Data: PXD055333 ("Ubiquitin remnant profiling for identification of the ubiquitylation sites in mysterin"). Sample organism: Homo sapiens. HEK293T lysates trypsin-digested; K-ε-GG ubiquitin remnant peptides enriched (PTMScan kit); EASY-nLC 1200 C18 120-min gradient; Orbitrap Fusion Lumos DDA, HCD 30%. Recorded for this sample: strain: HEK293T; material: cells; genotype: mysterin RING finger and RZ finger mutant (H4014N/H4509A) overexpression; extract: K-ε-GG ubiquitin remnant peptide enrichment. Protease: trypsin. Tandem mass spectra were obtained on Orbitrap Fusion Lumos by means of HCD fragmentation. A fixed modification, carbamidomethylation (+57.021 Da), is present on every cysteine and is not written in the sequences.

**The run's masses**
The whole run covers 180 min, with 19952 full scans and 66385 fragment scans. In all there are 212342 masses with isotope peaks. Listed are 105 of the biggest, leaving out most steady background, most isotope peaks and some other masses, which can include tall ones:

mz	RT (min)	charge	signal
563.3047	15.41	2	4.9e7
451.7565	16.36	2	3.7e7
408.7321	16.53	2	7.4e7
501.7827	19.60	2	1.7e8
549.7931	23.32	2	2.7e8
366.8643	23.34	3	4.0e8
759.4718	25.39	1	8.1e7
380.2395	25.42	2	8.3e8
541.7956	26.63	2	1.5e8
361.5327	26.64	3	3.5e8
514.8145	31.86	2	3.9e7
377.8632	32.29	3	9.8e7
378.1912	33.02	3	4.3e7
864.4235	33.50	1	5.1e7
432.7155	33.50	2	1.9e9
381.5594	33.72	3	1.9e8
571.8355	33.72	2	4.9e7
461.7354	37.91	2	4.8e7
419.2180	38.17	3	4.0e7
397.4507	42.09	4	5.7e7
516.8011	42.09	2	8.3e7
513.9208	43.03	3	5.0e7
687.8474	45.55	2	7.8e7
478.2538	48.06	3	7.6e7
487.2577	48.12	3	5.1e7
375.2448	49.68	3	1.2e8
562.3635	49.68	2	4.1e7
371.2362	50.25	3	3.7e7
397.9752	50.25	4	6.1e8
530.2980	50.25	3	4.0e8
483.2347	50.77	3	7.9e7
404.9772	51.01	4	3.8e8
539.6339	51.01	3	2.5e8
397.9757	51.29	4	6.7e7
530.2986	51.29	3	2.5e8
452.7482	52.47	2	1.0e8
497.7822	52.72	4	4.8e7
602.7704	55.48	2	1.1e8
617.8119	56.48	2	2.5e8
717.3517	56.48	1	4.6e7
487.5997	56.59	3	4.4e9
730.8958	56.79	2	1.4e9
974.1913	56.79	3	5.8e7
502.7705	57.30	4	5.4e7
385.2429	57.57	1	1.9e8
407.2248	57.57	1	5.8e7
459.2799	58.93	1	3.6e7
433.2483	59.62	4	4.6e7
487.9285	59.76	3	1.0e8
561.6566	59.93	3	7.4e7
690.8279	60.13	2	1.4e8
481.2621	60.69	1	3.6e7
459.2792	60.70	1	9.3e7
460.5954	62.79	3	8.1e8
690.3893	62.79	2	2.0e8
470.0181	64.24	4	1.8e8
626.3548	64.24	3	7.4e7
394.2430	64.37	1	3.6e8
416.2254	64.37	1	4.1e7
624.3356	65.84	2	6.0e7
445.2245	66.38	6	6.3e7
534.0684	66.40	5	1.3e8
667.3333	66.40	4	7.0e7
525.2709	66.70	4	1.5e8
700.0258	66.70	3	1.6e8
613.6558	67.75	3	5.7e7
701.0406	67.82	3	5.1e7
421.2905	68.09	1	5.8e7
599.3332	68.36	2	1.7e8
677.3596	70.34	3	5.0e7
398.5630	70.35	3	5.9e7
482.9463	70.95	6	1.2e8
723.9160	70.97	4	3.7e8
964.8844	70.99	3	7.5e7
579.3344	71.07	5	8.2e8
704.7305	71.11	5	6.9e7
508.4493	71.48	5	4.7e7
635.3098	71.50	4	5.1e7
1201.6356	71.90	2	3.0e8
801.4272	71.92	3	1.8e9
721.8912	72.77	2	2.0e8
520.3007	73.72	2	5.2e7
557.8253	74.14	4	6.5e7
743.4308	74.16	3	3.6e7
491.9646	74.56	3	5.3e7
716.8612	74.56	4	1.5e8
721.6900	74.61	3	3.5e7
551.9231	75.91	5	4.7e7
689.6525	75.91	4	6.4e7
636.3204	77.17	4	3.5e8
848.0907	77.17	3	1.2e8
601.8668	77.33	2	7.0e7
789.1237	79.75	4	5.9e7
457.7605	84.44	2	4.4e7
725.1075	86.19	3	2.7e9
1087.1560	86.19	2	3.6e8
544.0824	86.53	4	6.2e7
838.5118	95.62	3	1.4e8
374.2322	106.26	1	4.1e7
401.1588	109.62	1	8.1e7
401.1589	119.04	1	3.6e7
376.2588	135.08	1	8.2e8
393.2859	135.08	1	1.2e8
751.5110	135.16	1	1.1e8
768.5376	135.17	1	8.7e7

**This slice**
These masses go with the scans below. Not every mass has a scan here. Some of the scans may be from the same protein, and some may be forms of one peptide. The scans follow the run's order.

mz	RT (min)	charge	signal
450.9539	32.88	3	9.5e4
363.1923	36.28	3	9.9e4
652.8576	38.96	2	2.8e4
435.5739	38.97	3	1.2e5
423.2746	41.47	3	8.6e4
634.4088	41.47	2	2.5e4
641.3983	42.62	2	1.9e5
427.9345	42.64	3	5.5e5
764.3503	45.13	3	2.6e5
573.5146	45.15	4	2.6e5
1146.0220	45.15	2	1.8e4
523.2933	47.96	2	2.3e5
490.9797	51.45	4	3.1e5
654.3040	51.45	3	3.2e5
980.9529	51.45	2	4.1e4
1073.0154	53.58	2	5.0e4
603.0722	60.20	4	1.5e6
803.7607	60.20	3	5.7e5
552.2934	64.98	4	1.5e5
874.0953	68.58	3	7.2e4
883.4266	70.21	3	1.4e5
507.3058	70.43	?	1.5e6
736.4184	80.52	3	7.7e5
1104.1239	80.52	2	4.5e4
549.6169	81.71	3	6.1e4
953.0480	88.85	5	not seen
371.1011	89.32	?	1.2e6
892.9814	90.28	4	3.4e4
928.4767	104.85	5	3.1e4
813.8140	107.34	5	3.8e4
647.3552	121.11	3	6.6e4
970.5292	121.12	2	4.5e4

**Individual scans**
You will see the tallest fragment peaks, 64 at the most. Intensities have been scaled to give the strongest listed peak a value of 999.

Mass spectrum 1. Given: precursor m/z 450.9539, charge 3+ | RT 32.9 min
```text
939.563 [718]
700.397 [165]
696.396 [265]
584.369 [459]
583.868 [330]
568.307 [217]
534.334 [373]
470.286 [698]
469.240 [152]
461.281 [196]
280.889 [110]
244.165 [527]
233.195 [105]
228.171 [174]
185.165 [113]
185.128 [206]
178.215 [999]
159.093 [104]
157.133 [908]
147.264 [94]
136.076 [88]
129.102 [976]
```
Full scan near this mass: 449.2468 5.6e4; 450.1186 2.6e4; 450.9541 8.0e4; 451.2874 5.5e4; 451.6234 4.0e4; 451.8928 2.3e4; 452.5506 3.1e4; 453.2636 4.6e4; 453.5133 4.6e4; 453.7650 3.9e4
Peak annotations: 244.165 is y2+, 939.563 is y7+, 470.286 is y7++, 534.334 is y8++, 583.868 is y9++, 185.128 is b2+, 129.102 is y1-H2O+, 461.281 is y7-H2O++, 157.133 is a2+, 228.171 is internal VK, 568.307 is internal EVK(gg)P, 584.369 is y9++ iso1
Best candidate: ALVKPKEVK(gg)PK
Posterior probability: 60%
Other contenders: ALVKPK(gg)EVKPK - 30%
Too few site-determining ions to place the modification firmly.
From: Large ribosomal subunit protein eL29 (RPL29, P47914)

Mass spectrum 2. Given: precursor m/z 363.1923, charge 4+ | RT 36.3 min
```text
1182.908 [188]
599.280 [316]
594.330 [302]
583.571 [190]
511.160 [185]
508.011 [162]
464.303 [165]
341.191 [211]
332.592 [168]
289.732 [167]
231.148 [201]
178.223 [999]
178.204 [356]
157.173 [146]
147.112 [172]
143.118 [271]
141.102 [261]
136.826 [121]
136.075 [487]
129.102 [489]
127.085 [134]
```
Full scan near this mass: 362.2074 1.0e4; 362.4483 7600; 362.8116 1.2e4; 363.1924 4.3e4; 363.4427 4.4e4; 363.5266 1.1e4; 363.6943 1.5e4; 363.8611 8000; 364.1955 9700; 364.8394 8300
Peak annotations: 147.112 is y1+, 341.191 is y3+, 599.280 is y5+, 129.102 is y1-H2O+, 136.075 is Y immonium
Best candidate: KFK(gg)YGIEEHGK
Posterior probability: 65%
Other contenders: K(gg)FKYGIEEHGK - 25%
Too few site-determining ions to place the modification firmly.
From: Gap junction alpha-1 protein (GJA1, P17302)

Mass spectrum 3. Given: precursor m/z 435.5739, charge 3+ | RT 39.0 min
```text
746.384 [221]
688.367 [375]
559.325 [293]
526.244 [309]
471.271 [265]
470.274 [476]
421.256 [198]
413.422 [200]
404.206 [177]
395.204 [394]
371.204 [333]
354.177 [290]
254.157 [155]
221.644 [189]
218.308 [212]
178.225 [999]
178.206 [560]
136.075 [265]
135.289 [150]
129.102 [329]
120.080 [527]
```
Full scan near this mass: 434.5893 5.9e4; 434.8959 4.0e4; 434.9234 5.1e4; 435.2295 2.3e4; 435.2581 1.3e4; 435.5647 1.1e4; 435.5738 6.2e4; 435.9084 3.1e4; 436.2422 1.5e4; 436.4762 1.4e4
Peak annotations: 559.325 is y4+, 688.367 is y5+, 371.204 is b3+, 470.274 is b4+, 746.384 is b6+, 471.271 is y3-NH3+, 120.080 is b2-NH3++, 354.177 is b3-NH3+
Best candidate: VRDVFEAK(gg)AR
Posterior probability: 90%
From: Inosine-5'-monophosphate dehydrogenase 2 (IMPDH2, P12268)

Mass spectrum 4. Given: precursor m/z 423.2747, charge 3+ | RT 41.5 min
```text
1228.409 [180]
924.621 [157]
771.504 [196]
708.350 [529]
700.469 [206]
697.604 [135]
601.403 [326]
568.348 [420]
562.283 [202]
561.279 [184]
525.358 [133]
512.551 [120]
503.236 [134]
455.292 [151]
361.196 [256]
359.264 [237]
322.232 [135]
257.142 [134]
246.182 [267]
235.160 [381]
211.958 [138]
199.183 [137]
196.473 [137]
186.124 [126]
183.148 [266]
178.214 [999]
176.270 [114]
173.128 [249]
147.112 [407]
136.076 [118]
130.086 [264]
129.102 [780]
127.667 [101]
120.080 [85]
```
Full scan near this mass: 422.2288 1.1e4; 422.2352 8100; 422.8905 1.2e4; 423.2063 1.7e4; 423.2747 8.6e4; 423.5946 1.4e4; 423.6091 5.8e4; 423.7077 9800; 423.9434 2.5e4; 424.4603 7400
Peak annotations: 147.112 is y1+, 246.182 is y2+, 359.264 is y3+, 601.403 is y4+, 700.469 is y5+, 771.504 is y6+, 568.348 is b6+, 129.102 is y1-H2O+, 130.086 is y1-NH3+
Best candidate: TGKPIAVK(gg)LVK
Posterior probability: 99%
From: Cold shock domain-containing protein E1 (CSDE1, O75534)

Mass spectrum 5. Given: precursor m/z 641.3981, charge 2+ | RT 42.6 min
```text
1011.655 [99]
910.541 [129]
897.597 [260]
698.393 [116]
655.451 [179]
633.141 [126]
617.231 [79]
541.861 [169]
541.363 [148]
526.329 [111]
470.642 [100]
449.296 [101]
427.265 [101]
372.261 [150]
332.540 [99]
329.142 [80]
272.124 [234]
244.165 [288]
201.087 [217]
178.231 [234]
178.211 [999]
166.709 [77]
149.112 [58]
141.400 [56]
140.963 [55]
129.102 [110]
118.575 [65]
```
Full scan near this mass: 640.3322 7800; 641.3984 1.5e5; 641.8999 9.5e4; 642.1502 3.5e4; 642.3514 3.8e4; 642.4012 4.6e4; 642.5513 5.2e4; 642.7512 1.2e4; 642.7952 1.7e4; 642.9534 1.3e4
Peak annotations: 244.165 is y2+, 372.261 is y3+, 655.451 is y6+, 897.597 is y7+, 449.296 is y7++, 541.363 is y9++, 201.087 is b2+, 272.124 is b3+, 698.393 is b6+, 910.541 is b8+, 129.102 is y1-H2O+, 427.265 is internal AIK(gg), 541.861 is y9++ iso1
Best candidate: AEAIK(gg)ALVKPK
Posterior probability: 99%
From: Large ribosomal subunit protein eL29 (RPL29, P47914)

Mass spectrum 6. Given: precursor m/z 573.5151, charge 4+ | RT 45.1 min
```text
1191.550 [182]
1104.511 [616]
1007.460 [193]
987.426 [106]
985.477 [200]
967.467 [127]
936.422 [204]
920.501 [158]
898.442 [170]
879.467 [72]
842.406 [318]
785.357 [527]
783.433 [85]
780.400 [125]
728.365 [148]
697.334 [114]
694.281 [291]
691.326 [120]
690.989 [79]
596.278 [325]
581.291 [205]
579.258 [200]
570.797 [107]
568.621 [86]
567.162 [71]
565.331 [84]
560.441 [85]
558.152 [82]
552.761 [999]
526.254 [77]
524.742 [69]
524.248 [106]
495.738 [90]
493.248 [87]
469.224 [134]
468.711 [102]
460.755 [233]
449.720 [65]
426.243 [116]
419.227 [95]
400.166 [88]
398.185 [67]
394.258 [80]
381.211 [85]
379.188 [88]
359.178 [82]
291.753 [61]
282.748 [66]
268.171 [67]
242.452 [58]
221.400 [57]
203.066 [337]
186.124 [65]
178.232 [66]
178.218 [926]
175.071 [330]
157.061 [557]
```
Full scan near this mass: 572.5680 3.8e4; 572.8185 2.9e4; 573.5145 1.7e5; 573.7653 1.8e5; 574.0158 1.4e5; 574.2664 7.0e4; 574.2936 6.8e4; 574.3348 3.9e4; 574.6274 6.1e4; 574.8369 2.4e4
Peak annotations: 419.227 is y4+, 579.258 is y5+, 694.281 is y6+, 936.422 is y7+, 468.711 is y7++, 1007.460 is y8+, 1104.511 is y9+, 552.761 is y9++, 1191.550 is y10+, 596.278 is y10++, 203.066 is b2+, 987.426 is b10+, 175.071 is a2+, 398.185 is internal PYH, 469.224 is internal PYHA
Best candidate: SDPYHATSGALSPAK(gg)DCGSQK
Posterior probability: 90%
From: Gap junction alpha-1 protein (GJA1, P17302)

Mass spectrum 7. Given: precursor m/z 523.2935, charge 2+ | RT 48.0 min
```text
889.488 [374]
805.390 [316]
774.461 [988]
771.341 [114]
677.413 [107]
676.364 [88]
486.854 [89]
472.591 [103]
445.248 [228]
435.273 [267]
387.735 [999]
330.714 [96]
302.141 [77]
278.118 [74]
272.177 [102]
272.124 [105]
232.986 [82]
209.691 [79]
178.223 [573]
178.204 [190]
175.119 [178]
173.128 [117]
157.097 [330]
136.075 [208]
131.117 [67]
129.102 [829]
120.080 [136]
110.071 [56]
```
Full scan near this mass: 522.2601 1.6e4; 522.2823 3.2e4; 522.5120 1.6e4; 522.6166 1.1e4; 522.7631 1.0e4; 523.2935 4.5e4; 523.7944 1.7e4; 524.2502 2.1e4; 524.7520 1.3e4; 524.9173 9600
Peak annotations: 175.119 is y1+, 435.273 is y3+, 677.413 is y4+, 774.461 is y5+, 387.735 is y5++, 889.488 is y6+, 445.248 is y6++, 157.097 is b2+, 272.124 is b3+, 129.102 is a2+, 120.080 is F immonium
Best candidate: GVDPK(gg)FLR
Posterior probability: 99%
From: Large ribosomal subunit protein eL29 (RPL29, P47914)

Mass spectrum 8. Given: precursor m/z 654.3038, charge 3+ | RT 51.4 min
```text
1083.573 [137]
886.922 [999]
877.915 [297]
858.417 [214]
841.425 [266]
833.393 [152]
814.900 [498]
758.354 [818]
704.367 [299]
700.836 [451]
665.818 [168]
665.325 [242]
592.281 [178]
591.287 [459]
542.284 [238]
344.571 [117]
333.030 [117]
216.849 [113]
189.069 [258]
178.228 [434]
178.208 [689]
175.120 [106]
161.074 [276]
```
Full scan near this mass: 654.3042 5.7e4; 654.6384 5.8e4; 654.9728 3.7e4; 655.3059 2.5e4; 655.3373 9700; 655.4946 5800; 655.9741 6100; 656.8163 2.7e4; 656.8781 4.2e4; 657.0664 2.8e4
Peak annotations: 175.120 is y1+, 591.287 is y5+, 704.367 is y6+, 841.425 is y7+, 1083.573 is y8+, 542.284 is y8++, 665.325 is y10++, 700.836 is y11++, 758.354 is y12++, 814.900 is y13++, 858.417 is y14++, 886.922 is y15++, 189.069 is b2+, 877.915 is y15-H2O++, 161.074 is a2+
Best candidate: GMGSLDAMDK(gg)HLSSQNR
Posterior probability: 99%
From: Inosine-5'-monophosphate dehydrogenase 2 (IMPDH2, P12268)

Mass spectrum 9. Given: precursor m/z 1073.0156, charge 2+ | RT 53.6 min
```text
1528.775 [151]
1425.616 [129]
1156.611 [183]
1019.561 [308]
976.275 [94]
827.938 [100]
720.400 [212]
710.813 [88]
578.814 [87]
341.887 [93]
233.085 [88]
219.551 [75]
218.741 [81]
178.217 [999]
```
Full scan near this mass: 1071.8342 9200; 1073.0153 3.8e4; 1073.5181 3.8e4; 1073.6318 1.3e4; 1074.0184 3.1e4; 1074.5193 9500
Peak annotations: 720.400 is y6+, 1019.561 is y8+, 1156.611 is y9+, 578.814 is y9++, 1528.775 is y13+, 1425.616 is b13+
Best candidate: (ac)-SEGDSVGESVHGK(gg)PSVVYR
Posterior probability: 60%
From: Protein RER1 (RER1, O15258), if the peptide is right

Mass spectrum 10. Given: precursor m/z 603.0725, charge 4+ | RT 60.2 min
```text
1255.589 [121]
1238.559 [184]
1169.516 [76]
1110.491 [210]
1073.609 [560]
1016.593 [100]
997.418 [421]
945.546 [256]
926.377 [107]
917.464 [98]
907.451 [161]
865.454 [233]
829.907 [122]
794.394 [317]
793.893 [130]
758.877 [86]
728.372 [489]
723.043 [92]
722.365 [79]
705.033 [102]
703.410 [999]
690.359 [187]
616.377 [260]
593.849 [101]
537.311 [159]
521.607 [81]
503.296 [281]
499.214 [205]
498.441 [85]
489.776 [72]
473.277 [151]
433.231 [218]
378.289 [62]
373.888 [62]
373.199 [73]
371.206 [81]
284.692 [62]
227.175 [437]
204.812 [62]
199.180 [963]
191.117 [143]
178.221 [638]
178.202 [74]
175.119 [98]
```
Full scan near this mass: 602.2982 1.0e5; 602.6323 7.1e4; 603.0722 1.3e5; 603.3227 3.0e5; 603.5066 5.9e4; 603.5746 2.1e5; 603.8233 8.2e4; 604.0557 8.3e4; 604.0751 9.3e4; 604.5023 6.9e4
Peak annotations: 175.119 is y1+, 503.296 is y4+, 616.377 is y5+, 703.410 is y6+, 945.546 is y7+, 473.277 is y7++, 1016.593 is y8+, 1073.609 is y9+, 537.311 is y9++, 593.849 is y10++, 907.451 is y15++, 728.372 is y19+++, 227.175 is b2+, 199.180 is a2+, 371.206 is internal GAK(gg)
Best candidate: LIAGIQHSCQDIGAK(gg)SLTQVR
Posterior probability: 99%
From: Inosine-5'-monophosphate dehydrogenase 2 (IMPDH2, P12268)

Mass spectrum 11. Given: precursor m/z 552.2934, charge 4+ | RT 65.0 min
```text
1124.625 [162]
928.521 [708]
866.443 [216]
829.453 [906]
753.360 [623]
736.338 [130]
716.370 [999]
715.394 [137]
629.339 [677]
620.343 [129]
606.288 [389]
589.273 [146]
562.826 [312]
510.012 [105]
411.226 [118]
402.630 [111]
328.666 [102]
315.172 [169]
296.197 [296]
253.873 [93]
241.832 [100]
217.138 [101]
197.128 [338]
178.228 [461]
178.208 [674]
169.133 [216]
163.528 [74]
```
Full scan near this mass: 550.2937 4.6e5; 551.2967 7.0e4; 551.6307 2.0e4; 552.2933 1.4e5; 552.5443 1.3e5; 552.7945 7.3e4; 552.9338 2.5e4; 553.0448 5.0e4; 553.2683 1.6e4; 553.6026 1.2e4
Peak annotations: 629.339 is y4+, 315.172 is y4++, 716.370 is y5+, 829.453 is y6+, 928.521 is y7+, 562.826 is y9++, 620.343 is y10++, 606.288 is b5+, 753.360 is b6+, 866.443 is b7+, 589.273 is b5-NH3+, 736.338 is b6-NH3+, 169.133 is internal PV-CO, 197.128 is internal PV, 296.197 is internal PVV, 411.226 is internal DPVV
Best candidate: KYEQGFITDPVVLSPK(gg)DR
Posterior probability: 99%
From: Inosine-5'-monophosphate dehydrogenase 2 (IMPDH2, P12268)

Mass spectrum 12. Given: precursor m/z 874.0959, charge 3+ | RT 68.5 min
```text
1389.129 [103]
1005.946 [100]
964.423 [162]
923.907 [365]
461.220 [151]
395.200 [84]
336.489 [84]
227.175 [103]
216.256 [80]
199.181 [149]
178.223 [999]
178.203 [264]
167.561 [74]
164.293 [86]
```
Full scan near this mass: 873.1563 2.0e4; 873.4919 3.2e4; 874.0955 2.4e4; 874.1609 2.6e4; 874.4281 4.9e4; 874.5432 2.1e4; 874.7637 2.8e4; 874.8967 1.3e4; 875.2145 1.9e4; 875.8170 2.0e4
Peak annotations: 461.220 is y4+, 964.423 is y8+, 923.907 is y15++, 227.175 is b2+, 199.181 is a2+
Best candidate: LITGIIYPQNK(gg)DGEPEYNPCGK
Posterior probability: 60%
From: Calpain-7 (CAPN7, Q9Y6W3), if the peptide is right

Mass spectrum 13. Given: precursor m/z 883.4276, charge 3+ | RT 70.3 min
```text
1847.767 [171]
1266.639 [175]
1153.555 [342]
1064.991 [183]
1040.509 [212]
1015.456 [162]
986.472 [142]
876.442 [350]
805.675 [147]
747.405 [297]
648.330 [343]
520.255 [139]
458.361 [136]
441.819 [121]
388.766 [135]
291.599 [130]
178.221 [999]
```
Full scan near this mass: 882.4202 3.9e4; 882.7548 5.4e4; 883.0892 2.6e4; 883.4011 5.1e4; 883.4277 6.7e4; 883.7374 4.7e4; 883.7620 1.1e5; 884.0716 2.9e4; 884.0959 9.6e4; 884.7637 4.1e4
Peak annotations: 648.330 is y5+, 747.405 is y6+, 876.442 is y7+, 520.255 is y8++, 1153.555 is y9+, 1266.639 is y10+, 986.472 is y16-NH3++
Best candidate: ATVECVKDQFGFINYEVGDSK(gg)K
Posterior probability: 85%
Other contenders: ATVECVKDQFGFINYEVGDSKK(gg) - 5%
Too few site-determining ions to place the modification firmly.
From: Cold shock domain-containing protein E1 (CSDE1, O75534)

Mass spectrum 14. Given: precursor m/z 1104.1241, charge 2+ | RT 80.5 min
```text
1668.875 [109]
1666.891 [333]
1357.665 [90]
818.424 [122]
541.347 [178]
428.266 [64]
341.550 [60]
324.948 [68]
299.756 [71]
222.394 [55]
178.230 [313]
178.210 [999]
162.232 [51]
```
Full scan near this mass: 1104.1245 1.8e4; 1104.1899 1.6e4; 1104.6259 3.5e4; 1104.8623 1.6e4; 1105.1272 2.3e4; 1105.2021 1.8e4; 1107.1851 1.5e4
Peak annotations: 1666.891 is y15+, 428.266 is b3+, 541.347 is b4+
Best candidate: K(gg)GKLPIVNEDDELVAIIAR
Posterior probability: 45%
Other contenders: KGK(gg)LPIVNEDDELVAIIAR - 15%
Too few site-determining ions to place the modification firmly.
From: Inosine-5'-monophosphate dehydrogenase 2 (IMPDH2, P12268), if the peptide is right

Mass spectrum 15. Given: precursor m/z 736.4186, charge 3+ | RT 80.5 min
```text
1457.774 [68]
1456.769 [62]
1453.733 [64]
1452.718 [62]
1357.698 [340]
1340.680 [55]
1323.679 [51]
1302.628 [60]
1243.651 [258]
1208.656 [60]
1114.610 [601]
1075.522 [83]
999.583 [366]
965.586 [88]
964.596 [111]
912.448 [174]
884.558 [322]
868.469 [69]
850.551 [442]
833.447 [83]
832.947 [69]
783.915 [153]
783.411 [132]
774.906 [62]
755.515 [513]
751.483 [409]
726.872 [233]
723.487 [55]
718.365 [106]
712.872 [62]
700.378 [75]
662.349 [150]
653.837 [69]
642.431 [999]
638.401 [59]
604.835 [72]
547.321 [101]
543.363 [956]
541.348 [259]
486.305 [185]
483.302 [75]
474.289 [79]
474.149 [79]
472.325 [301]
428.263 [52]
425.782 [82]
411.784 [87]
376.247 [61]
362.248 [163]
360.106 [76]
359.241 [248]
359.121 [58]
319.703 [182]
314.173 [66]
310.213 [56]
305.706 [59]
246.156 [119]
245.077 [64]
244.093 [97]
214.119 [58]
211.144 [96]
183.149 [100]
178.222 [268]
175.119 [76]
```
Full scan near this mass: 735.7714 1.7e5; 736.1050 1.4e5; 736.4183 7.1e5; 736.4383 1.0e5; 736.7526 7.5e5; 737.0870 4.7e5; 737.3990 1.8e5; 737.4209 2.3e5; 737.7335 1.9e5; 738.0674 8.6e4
Peak annotations: 175.119 is y1+, 246.156 is y2+, 359.241 is y3+, 472.325 is y4+, 543.363 is y5+, 642.431 is y6+, 755.515 is y7+, 884.558 is y8+, 999.583 is y9+, 1114.610 is y10+, 1243.651 is y11+, 1357.698 is y12+, 1456.769 is y13+, 428.263 is b3+, 541.348 is b4+, 638.401 is b5+, 319.703 is b5++, 751.483 is b6+, 376.247 is b6++, 850.551 is b7+, 425.782 is b7++, 964.596 is b8+, 547.321 is b9++, 1208.656 is b10+, 604.835 is b10++, 1323.679 is b11+, 662.349 is b11++, 726.872 is b12++, 783.411 is b13++, 832.947 is b14++, 868.469 is b15++, 1340.680 is y12-NH3+, 474.289 is b8-NH3++, 653.837 is b11-NH3++, 718.365 is b12-NH3++, 774.906 is b13-NH3++, 723.487 is a6+, 183.149 is internal LP-CO, 211.144 is internal LP, 214.119 is internal VN, 244.093 is internal NE, 245.077 is internal ED, 310.213 is internal PIV, 359.121 is internal NED, 360.106 is internal EDD, 474.149 is internal NEDD, 783.915 is b13++ iso1, 833.447 is b14++ iso1, 1457.774 is y13+ iso1
Best candidate: K(gg)GKLPIVNEDDELVAIIAR
Posterior probability: 65%
Other contenders: KGK(gg)LPIVNEDDELVAIIAR - 35%
Too few site-determining ions to place the modification firmly.
From: Inosine-5'-monophosphate dehydrogenase 2 (IMPDH2, P12268)

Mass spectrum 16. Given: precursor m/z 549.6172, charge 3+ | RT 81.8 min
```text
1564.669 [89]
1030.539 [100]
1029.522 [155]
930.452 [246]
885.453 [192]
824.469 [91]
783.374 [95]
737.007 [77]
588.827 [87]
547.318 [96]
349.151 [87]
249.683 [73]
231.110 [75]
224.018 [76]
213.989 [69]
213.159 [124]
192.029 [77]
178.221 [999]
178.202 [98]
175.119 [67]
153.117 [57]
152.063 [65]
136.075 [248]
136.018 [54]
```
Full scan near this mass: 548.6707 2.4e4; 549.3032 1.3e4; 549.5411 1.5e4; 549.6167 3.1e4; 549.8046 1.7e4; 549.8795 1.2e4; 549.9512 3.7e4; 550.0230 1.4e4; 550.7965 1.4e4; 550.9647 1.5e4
Peak annotations: 175.119 is y1+, 783.374 is y6+, 930.452 is y7+, 1029.522 is y8+, 349.151 is internal NSF, 136.075 is Y immonium
Best candidate: GVNSFLVFMAYKDR
Posterior probability: 90%
From: Dihydropyrimidinase-related protein 4 (DPYSL4, O14531)

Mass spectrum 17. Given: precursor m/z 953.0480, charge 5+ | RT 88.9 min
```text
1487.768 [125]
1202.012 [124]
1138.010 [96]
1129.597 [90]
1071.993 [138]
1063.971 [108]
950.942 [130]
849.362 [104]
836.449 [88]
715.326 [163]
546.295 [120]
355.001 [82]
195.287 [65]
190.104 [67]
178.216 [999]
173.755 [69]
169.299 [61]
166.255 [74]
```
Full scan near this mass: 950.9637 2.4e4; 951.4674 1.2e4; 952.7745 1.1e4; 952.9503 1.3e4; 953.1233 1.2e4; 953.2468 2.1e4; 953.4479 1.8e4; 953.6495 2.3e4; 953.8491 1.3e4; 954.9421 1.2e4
Peak annotations: 546.295 is y3+, 1487.768 is y11+, 836.449 is y13++, 950.942 is b15++, 1071.993 is b17++, 849.362 is b14-NH3++
Best candidate: QREEQLVSFDSHEEWNQMQSQEDEVAITEQDLELIK(gg)ER at M+1
Posterior probability: 60%
From: Syntaxin-12 (STX12, Q86Y82), if the peptide is right

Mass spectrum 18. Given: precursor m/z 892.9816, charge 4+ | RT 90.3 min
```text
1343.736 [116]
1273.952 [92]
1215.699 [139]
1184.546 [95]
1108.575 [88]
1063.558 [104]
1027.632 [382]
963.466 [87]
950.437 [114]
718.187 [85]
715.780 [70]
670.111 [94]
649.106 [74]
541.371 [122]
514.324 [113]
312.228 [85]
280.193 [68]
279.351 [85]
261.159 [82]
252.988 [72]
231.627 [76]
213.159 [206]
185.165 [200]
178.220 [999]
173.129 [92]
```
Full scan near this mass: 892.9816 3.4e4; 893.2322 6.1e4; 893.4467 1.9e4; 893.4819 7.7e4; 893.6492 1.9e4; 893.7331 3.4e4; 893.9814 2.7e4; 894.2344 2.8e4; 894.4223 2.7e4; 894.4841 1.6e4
Peak annotations: 541.371 is y5+, 1027.632 is y8+, 514.324 is y8++, 1215.699 is y10+, 213.159 is b2+, 312.228 is b3+, 185.165 is a2+
Best candidate: IVVAGNNEDVSFSRPADLDLIQSTPFK(gg)PLALK
Posterior probability: 60%
From: Mitochondrial fission factor (MFF, Q9GZY8), if the peptide is right

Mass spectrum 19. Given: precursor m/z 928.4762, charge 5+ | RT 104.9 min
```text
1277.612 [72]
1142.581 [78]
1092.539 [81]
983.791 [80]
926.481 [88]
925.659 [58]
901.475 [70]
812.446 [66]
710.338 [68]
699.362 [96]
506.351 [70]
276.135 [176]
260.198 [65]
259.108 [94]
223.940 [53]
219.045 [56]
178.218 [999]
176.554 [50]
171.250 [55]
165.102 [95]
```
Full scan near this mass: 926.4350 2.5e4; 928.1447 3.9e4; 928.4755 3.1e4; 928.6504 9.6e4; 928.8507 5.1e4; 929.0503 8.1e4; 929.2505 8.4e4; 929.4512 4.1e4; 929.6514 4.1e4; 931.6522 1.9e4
Peak annotations: no ion series assigned
Best candidate: no peptide assigned

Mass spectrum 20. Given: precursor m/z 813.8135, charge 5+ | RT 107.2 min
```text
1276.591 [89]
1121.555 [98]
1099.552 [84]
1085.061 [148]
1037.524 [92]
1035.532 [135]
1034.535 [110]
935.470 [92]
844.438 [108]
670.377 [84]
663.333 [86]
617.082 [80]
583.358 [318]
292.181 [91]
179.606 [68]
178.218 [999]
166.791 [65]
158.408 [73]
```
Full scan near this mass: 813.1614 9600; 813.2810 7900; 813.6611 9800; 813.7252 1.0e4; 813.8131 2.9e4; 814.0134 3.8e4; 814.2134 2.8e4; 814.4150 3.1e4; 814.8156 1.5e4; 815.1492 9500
Peak annotations: 583.358 is y4+, 292.181 is y4++, 670.377 is y5+, 844.438 is y7+, 1034.535 is y19++, 1085.061 is y20++
Best candidate: LVEWHQLDVSSFLDQVTGFLGEHGQLDGLSSSPPK(gg)K
Posterior probability: 50%
Other contenders: LVEWHQLDVSSFLDQVTGFLGEHGQLDGLSSSPPKK(gg) - 10%
Too few site-determining ions to place the modification firmly.
From: UBX domain-containing protein 7 (UBXN7, O94888), if the peptide is right

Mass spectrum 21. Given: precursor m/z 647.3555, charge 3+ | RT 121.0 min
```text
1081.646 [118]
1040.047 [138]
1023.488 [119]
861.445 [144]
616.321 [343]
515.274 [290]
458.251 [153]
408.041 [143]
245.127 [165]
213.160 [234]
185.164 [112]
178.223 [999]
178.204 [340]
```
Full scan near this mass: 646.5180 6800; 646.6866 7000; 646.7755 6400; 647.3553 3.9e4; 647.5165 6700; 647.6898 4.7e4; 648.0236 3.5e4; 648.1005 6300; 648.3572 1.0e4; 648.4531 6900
Peak annotations: 458.251 is y3+, 515.274 is y4+, 616.321 is y5+, 213.160 is b2+, 185.164 is a2+
Best candidate: VLLPFIAYYMITGPWR
Posterior probability: 90%
From: General transcription factor 3C polypeptide 5 (GTF3C5, Q9Y5Q8)

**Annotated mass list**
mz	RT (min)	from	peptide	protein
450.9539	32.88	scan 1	ALVKPKEVK(gg)PK (site uncertain)	RPL29
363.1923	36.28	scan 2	KFK(gg)YGIEEHGK (site uncertain)	GJA1
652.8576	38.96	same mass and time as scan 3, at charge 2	VRDVFEAK(gg)AR	IMPDH2
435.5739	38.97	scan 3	VRDVFEAK(gg)AR	IMPDH2
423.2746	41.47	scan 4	TGKPIAVK(gg)LVK	CSDE1
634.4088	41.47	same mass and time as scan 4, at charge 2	TGKPIAVK(gg)LVK	CSDE1
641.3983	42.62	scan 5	AEAIK(gg)ALVKPK	RPL29
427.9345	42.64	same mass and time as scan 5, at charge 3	AEAIK(gg)ALVKPK	RPL29
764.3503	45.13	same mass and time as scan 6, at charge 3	SDPYHATSGALSPAK(gg)DCGSQK	GJA1
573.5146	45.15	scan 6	SDPYHATSGALSPAK(gg)DCGSQK	GJA1
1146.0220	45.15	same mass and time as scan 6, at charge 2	SDPYHATSGALSPAK(gg)DCGSQK	GJA1
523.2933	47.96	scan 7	GVDPK(gg)FLR	RPL29
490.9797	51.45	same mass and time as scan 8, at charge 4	GMGSLDAMDK(gg)HLSSQNR	IMPDH2
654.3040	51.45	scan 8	GMGSLDAMDK(gg)HLSSQNR	IMPDH2
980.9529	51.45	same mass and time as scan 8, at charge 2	GMGSLDAMDK(gg)HLSSQNR	IMPDH2
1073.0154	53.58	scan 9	(ac)-SEGDSVGESVHGK(gg)PSVVYR (uncertain)	RER1, if the peptide is right
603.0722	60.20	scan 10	LIAGIQHSCQDIGAK(gg)SLTQVR	IMPDH2
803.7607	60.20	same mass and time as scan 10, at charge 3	LIAGIQHSCQDIGAK(gg)SLTQVR	IMPDH2
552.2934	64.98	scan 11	KYEQGFITDPVVLSPK(gg)DR	IMPDH2
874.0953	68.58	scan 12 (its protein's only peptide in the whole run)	LITGIIYPQNK(gg)DGEPEYNPCGK (uncertain)	CAPN7, if the peptide is right (rests on one peptide)
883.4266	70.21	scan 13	ATVECVKDQFGFINYEVGDSK(gg)K (site uncertain)	CSDE1
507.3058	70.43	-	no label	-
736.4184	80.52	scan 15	K(gg)GKLPIVNEDDELVAIIAR (site uncertain)	IMPDH2
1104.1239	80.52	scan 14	K(gg)GKLPIVNEDDELVAIIAR (only a guess)	IMPDH2, if the peptide is right
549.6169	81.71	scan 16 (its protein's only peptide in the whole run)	GVNSFLVFMAYKDR	DPYSL4 (rests on one peptide)
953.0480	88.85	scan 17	QREEQLVSFDSHEEWNQMQSQEDEVAITEQDLELIK(gg)ER at M+1 (uncertain)	STX12, if the peptide is right
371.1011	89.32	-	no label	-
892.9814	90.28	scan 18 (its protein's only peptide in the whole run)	IVVAGNNEDVSFSRPADLDLIQSTPFK(gg)PLALK (uncertain)	MFF, if the peptide is right (rests on one peptide)
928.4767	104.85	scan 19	no label	-
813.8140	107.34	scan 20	LVEWHQLDVSSFLDQVTGFLGEHGQLDGLSSSPPK(gg)K (uncertain)	UBXN7, if the peptide is right
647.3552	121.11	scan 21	VLLPFIAYYMITGPWR	GTF3C5
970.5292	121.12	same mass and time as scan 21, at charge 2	VLLPFIAYYMITGPWR	GTF3C5

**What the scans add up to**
- Scans 1, 5 and 7: 3 peptides of Large ribosomal subunit protein eL29 (RPL29, P47914). These scans cover residues 34-41 and 69-84 of its 159 residues.
- Scans 2 and 6: 2 peptides of Gap junction alpha-1 protein (GJA1, P17302). These scans cover residues 134-144 and 244-264 of its 382 residues.
- Scans 3, 8, 10, 11 and 15: 5 peptides of Inosine-5'-monophosphate dehydrogenase 2 (IMPDH2, P12268). These scans cover residues 109-136, 206-224, 413-429 and 460-480 of its 514 residues. Scan 14 may belong here too.
- Scans 4 and 13: 2 peptides of Cold shock domain-containing protein E1 (CSDE1, O75534). These scans cover residues 79-89 and 676-697 of its 798 residues.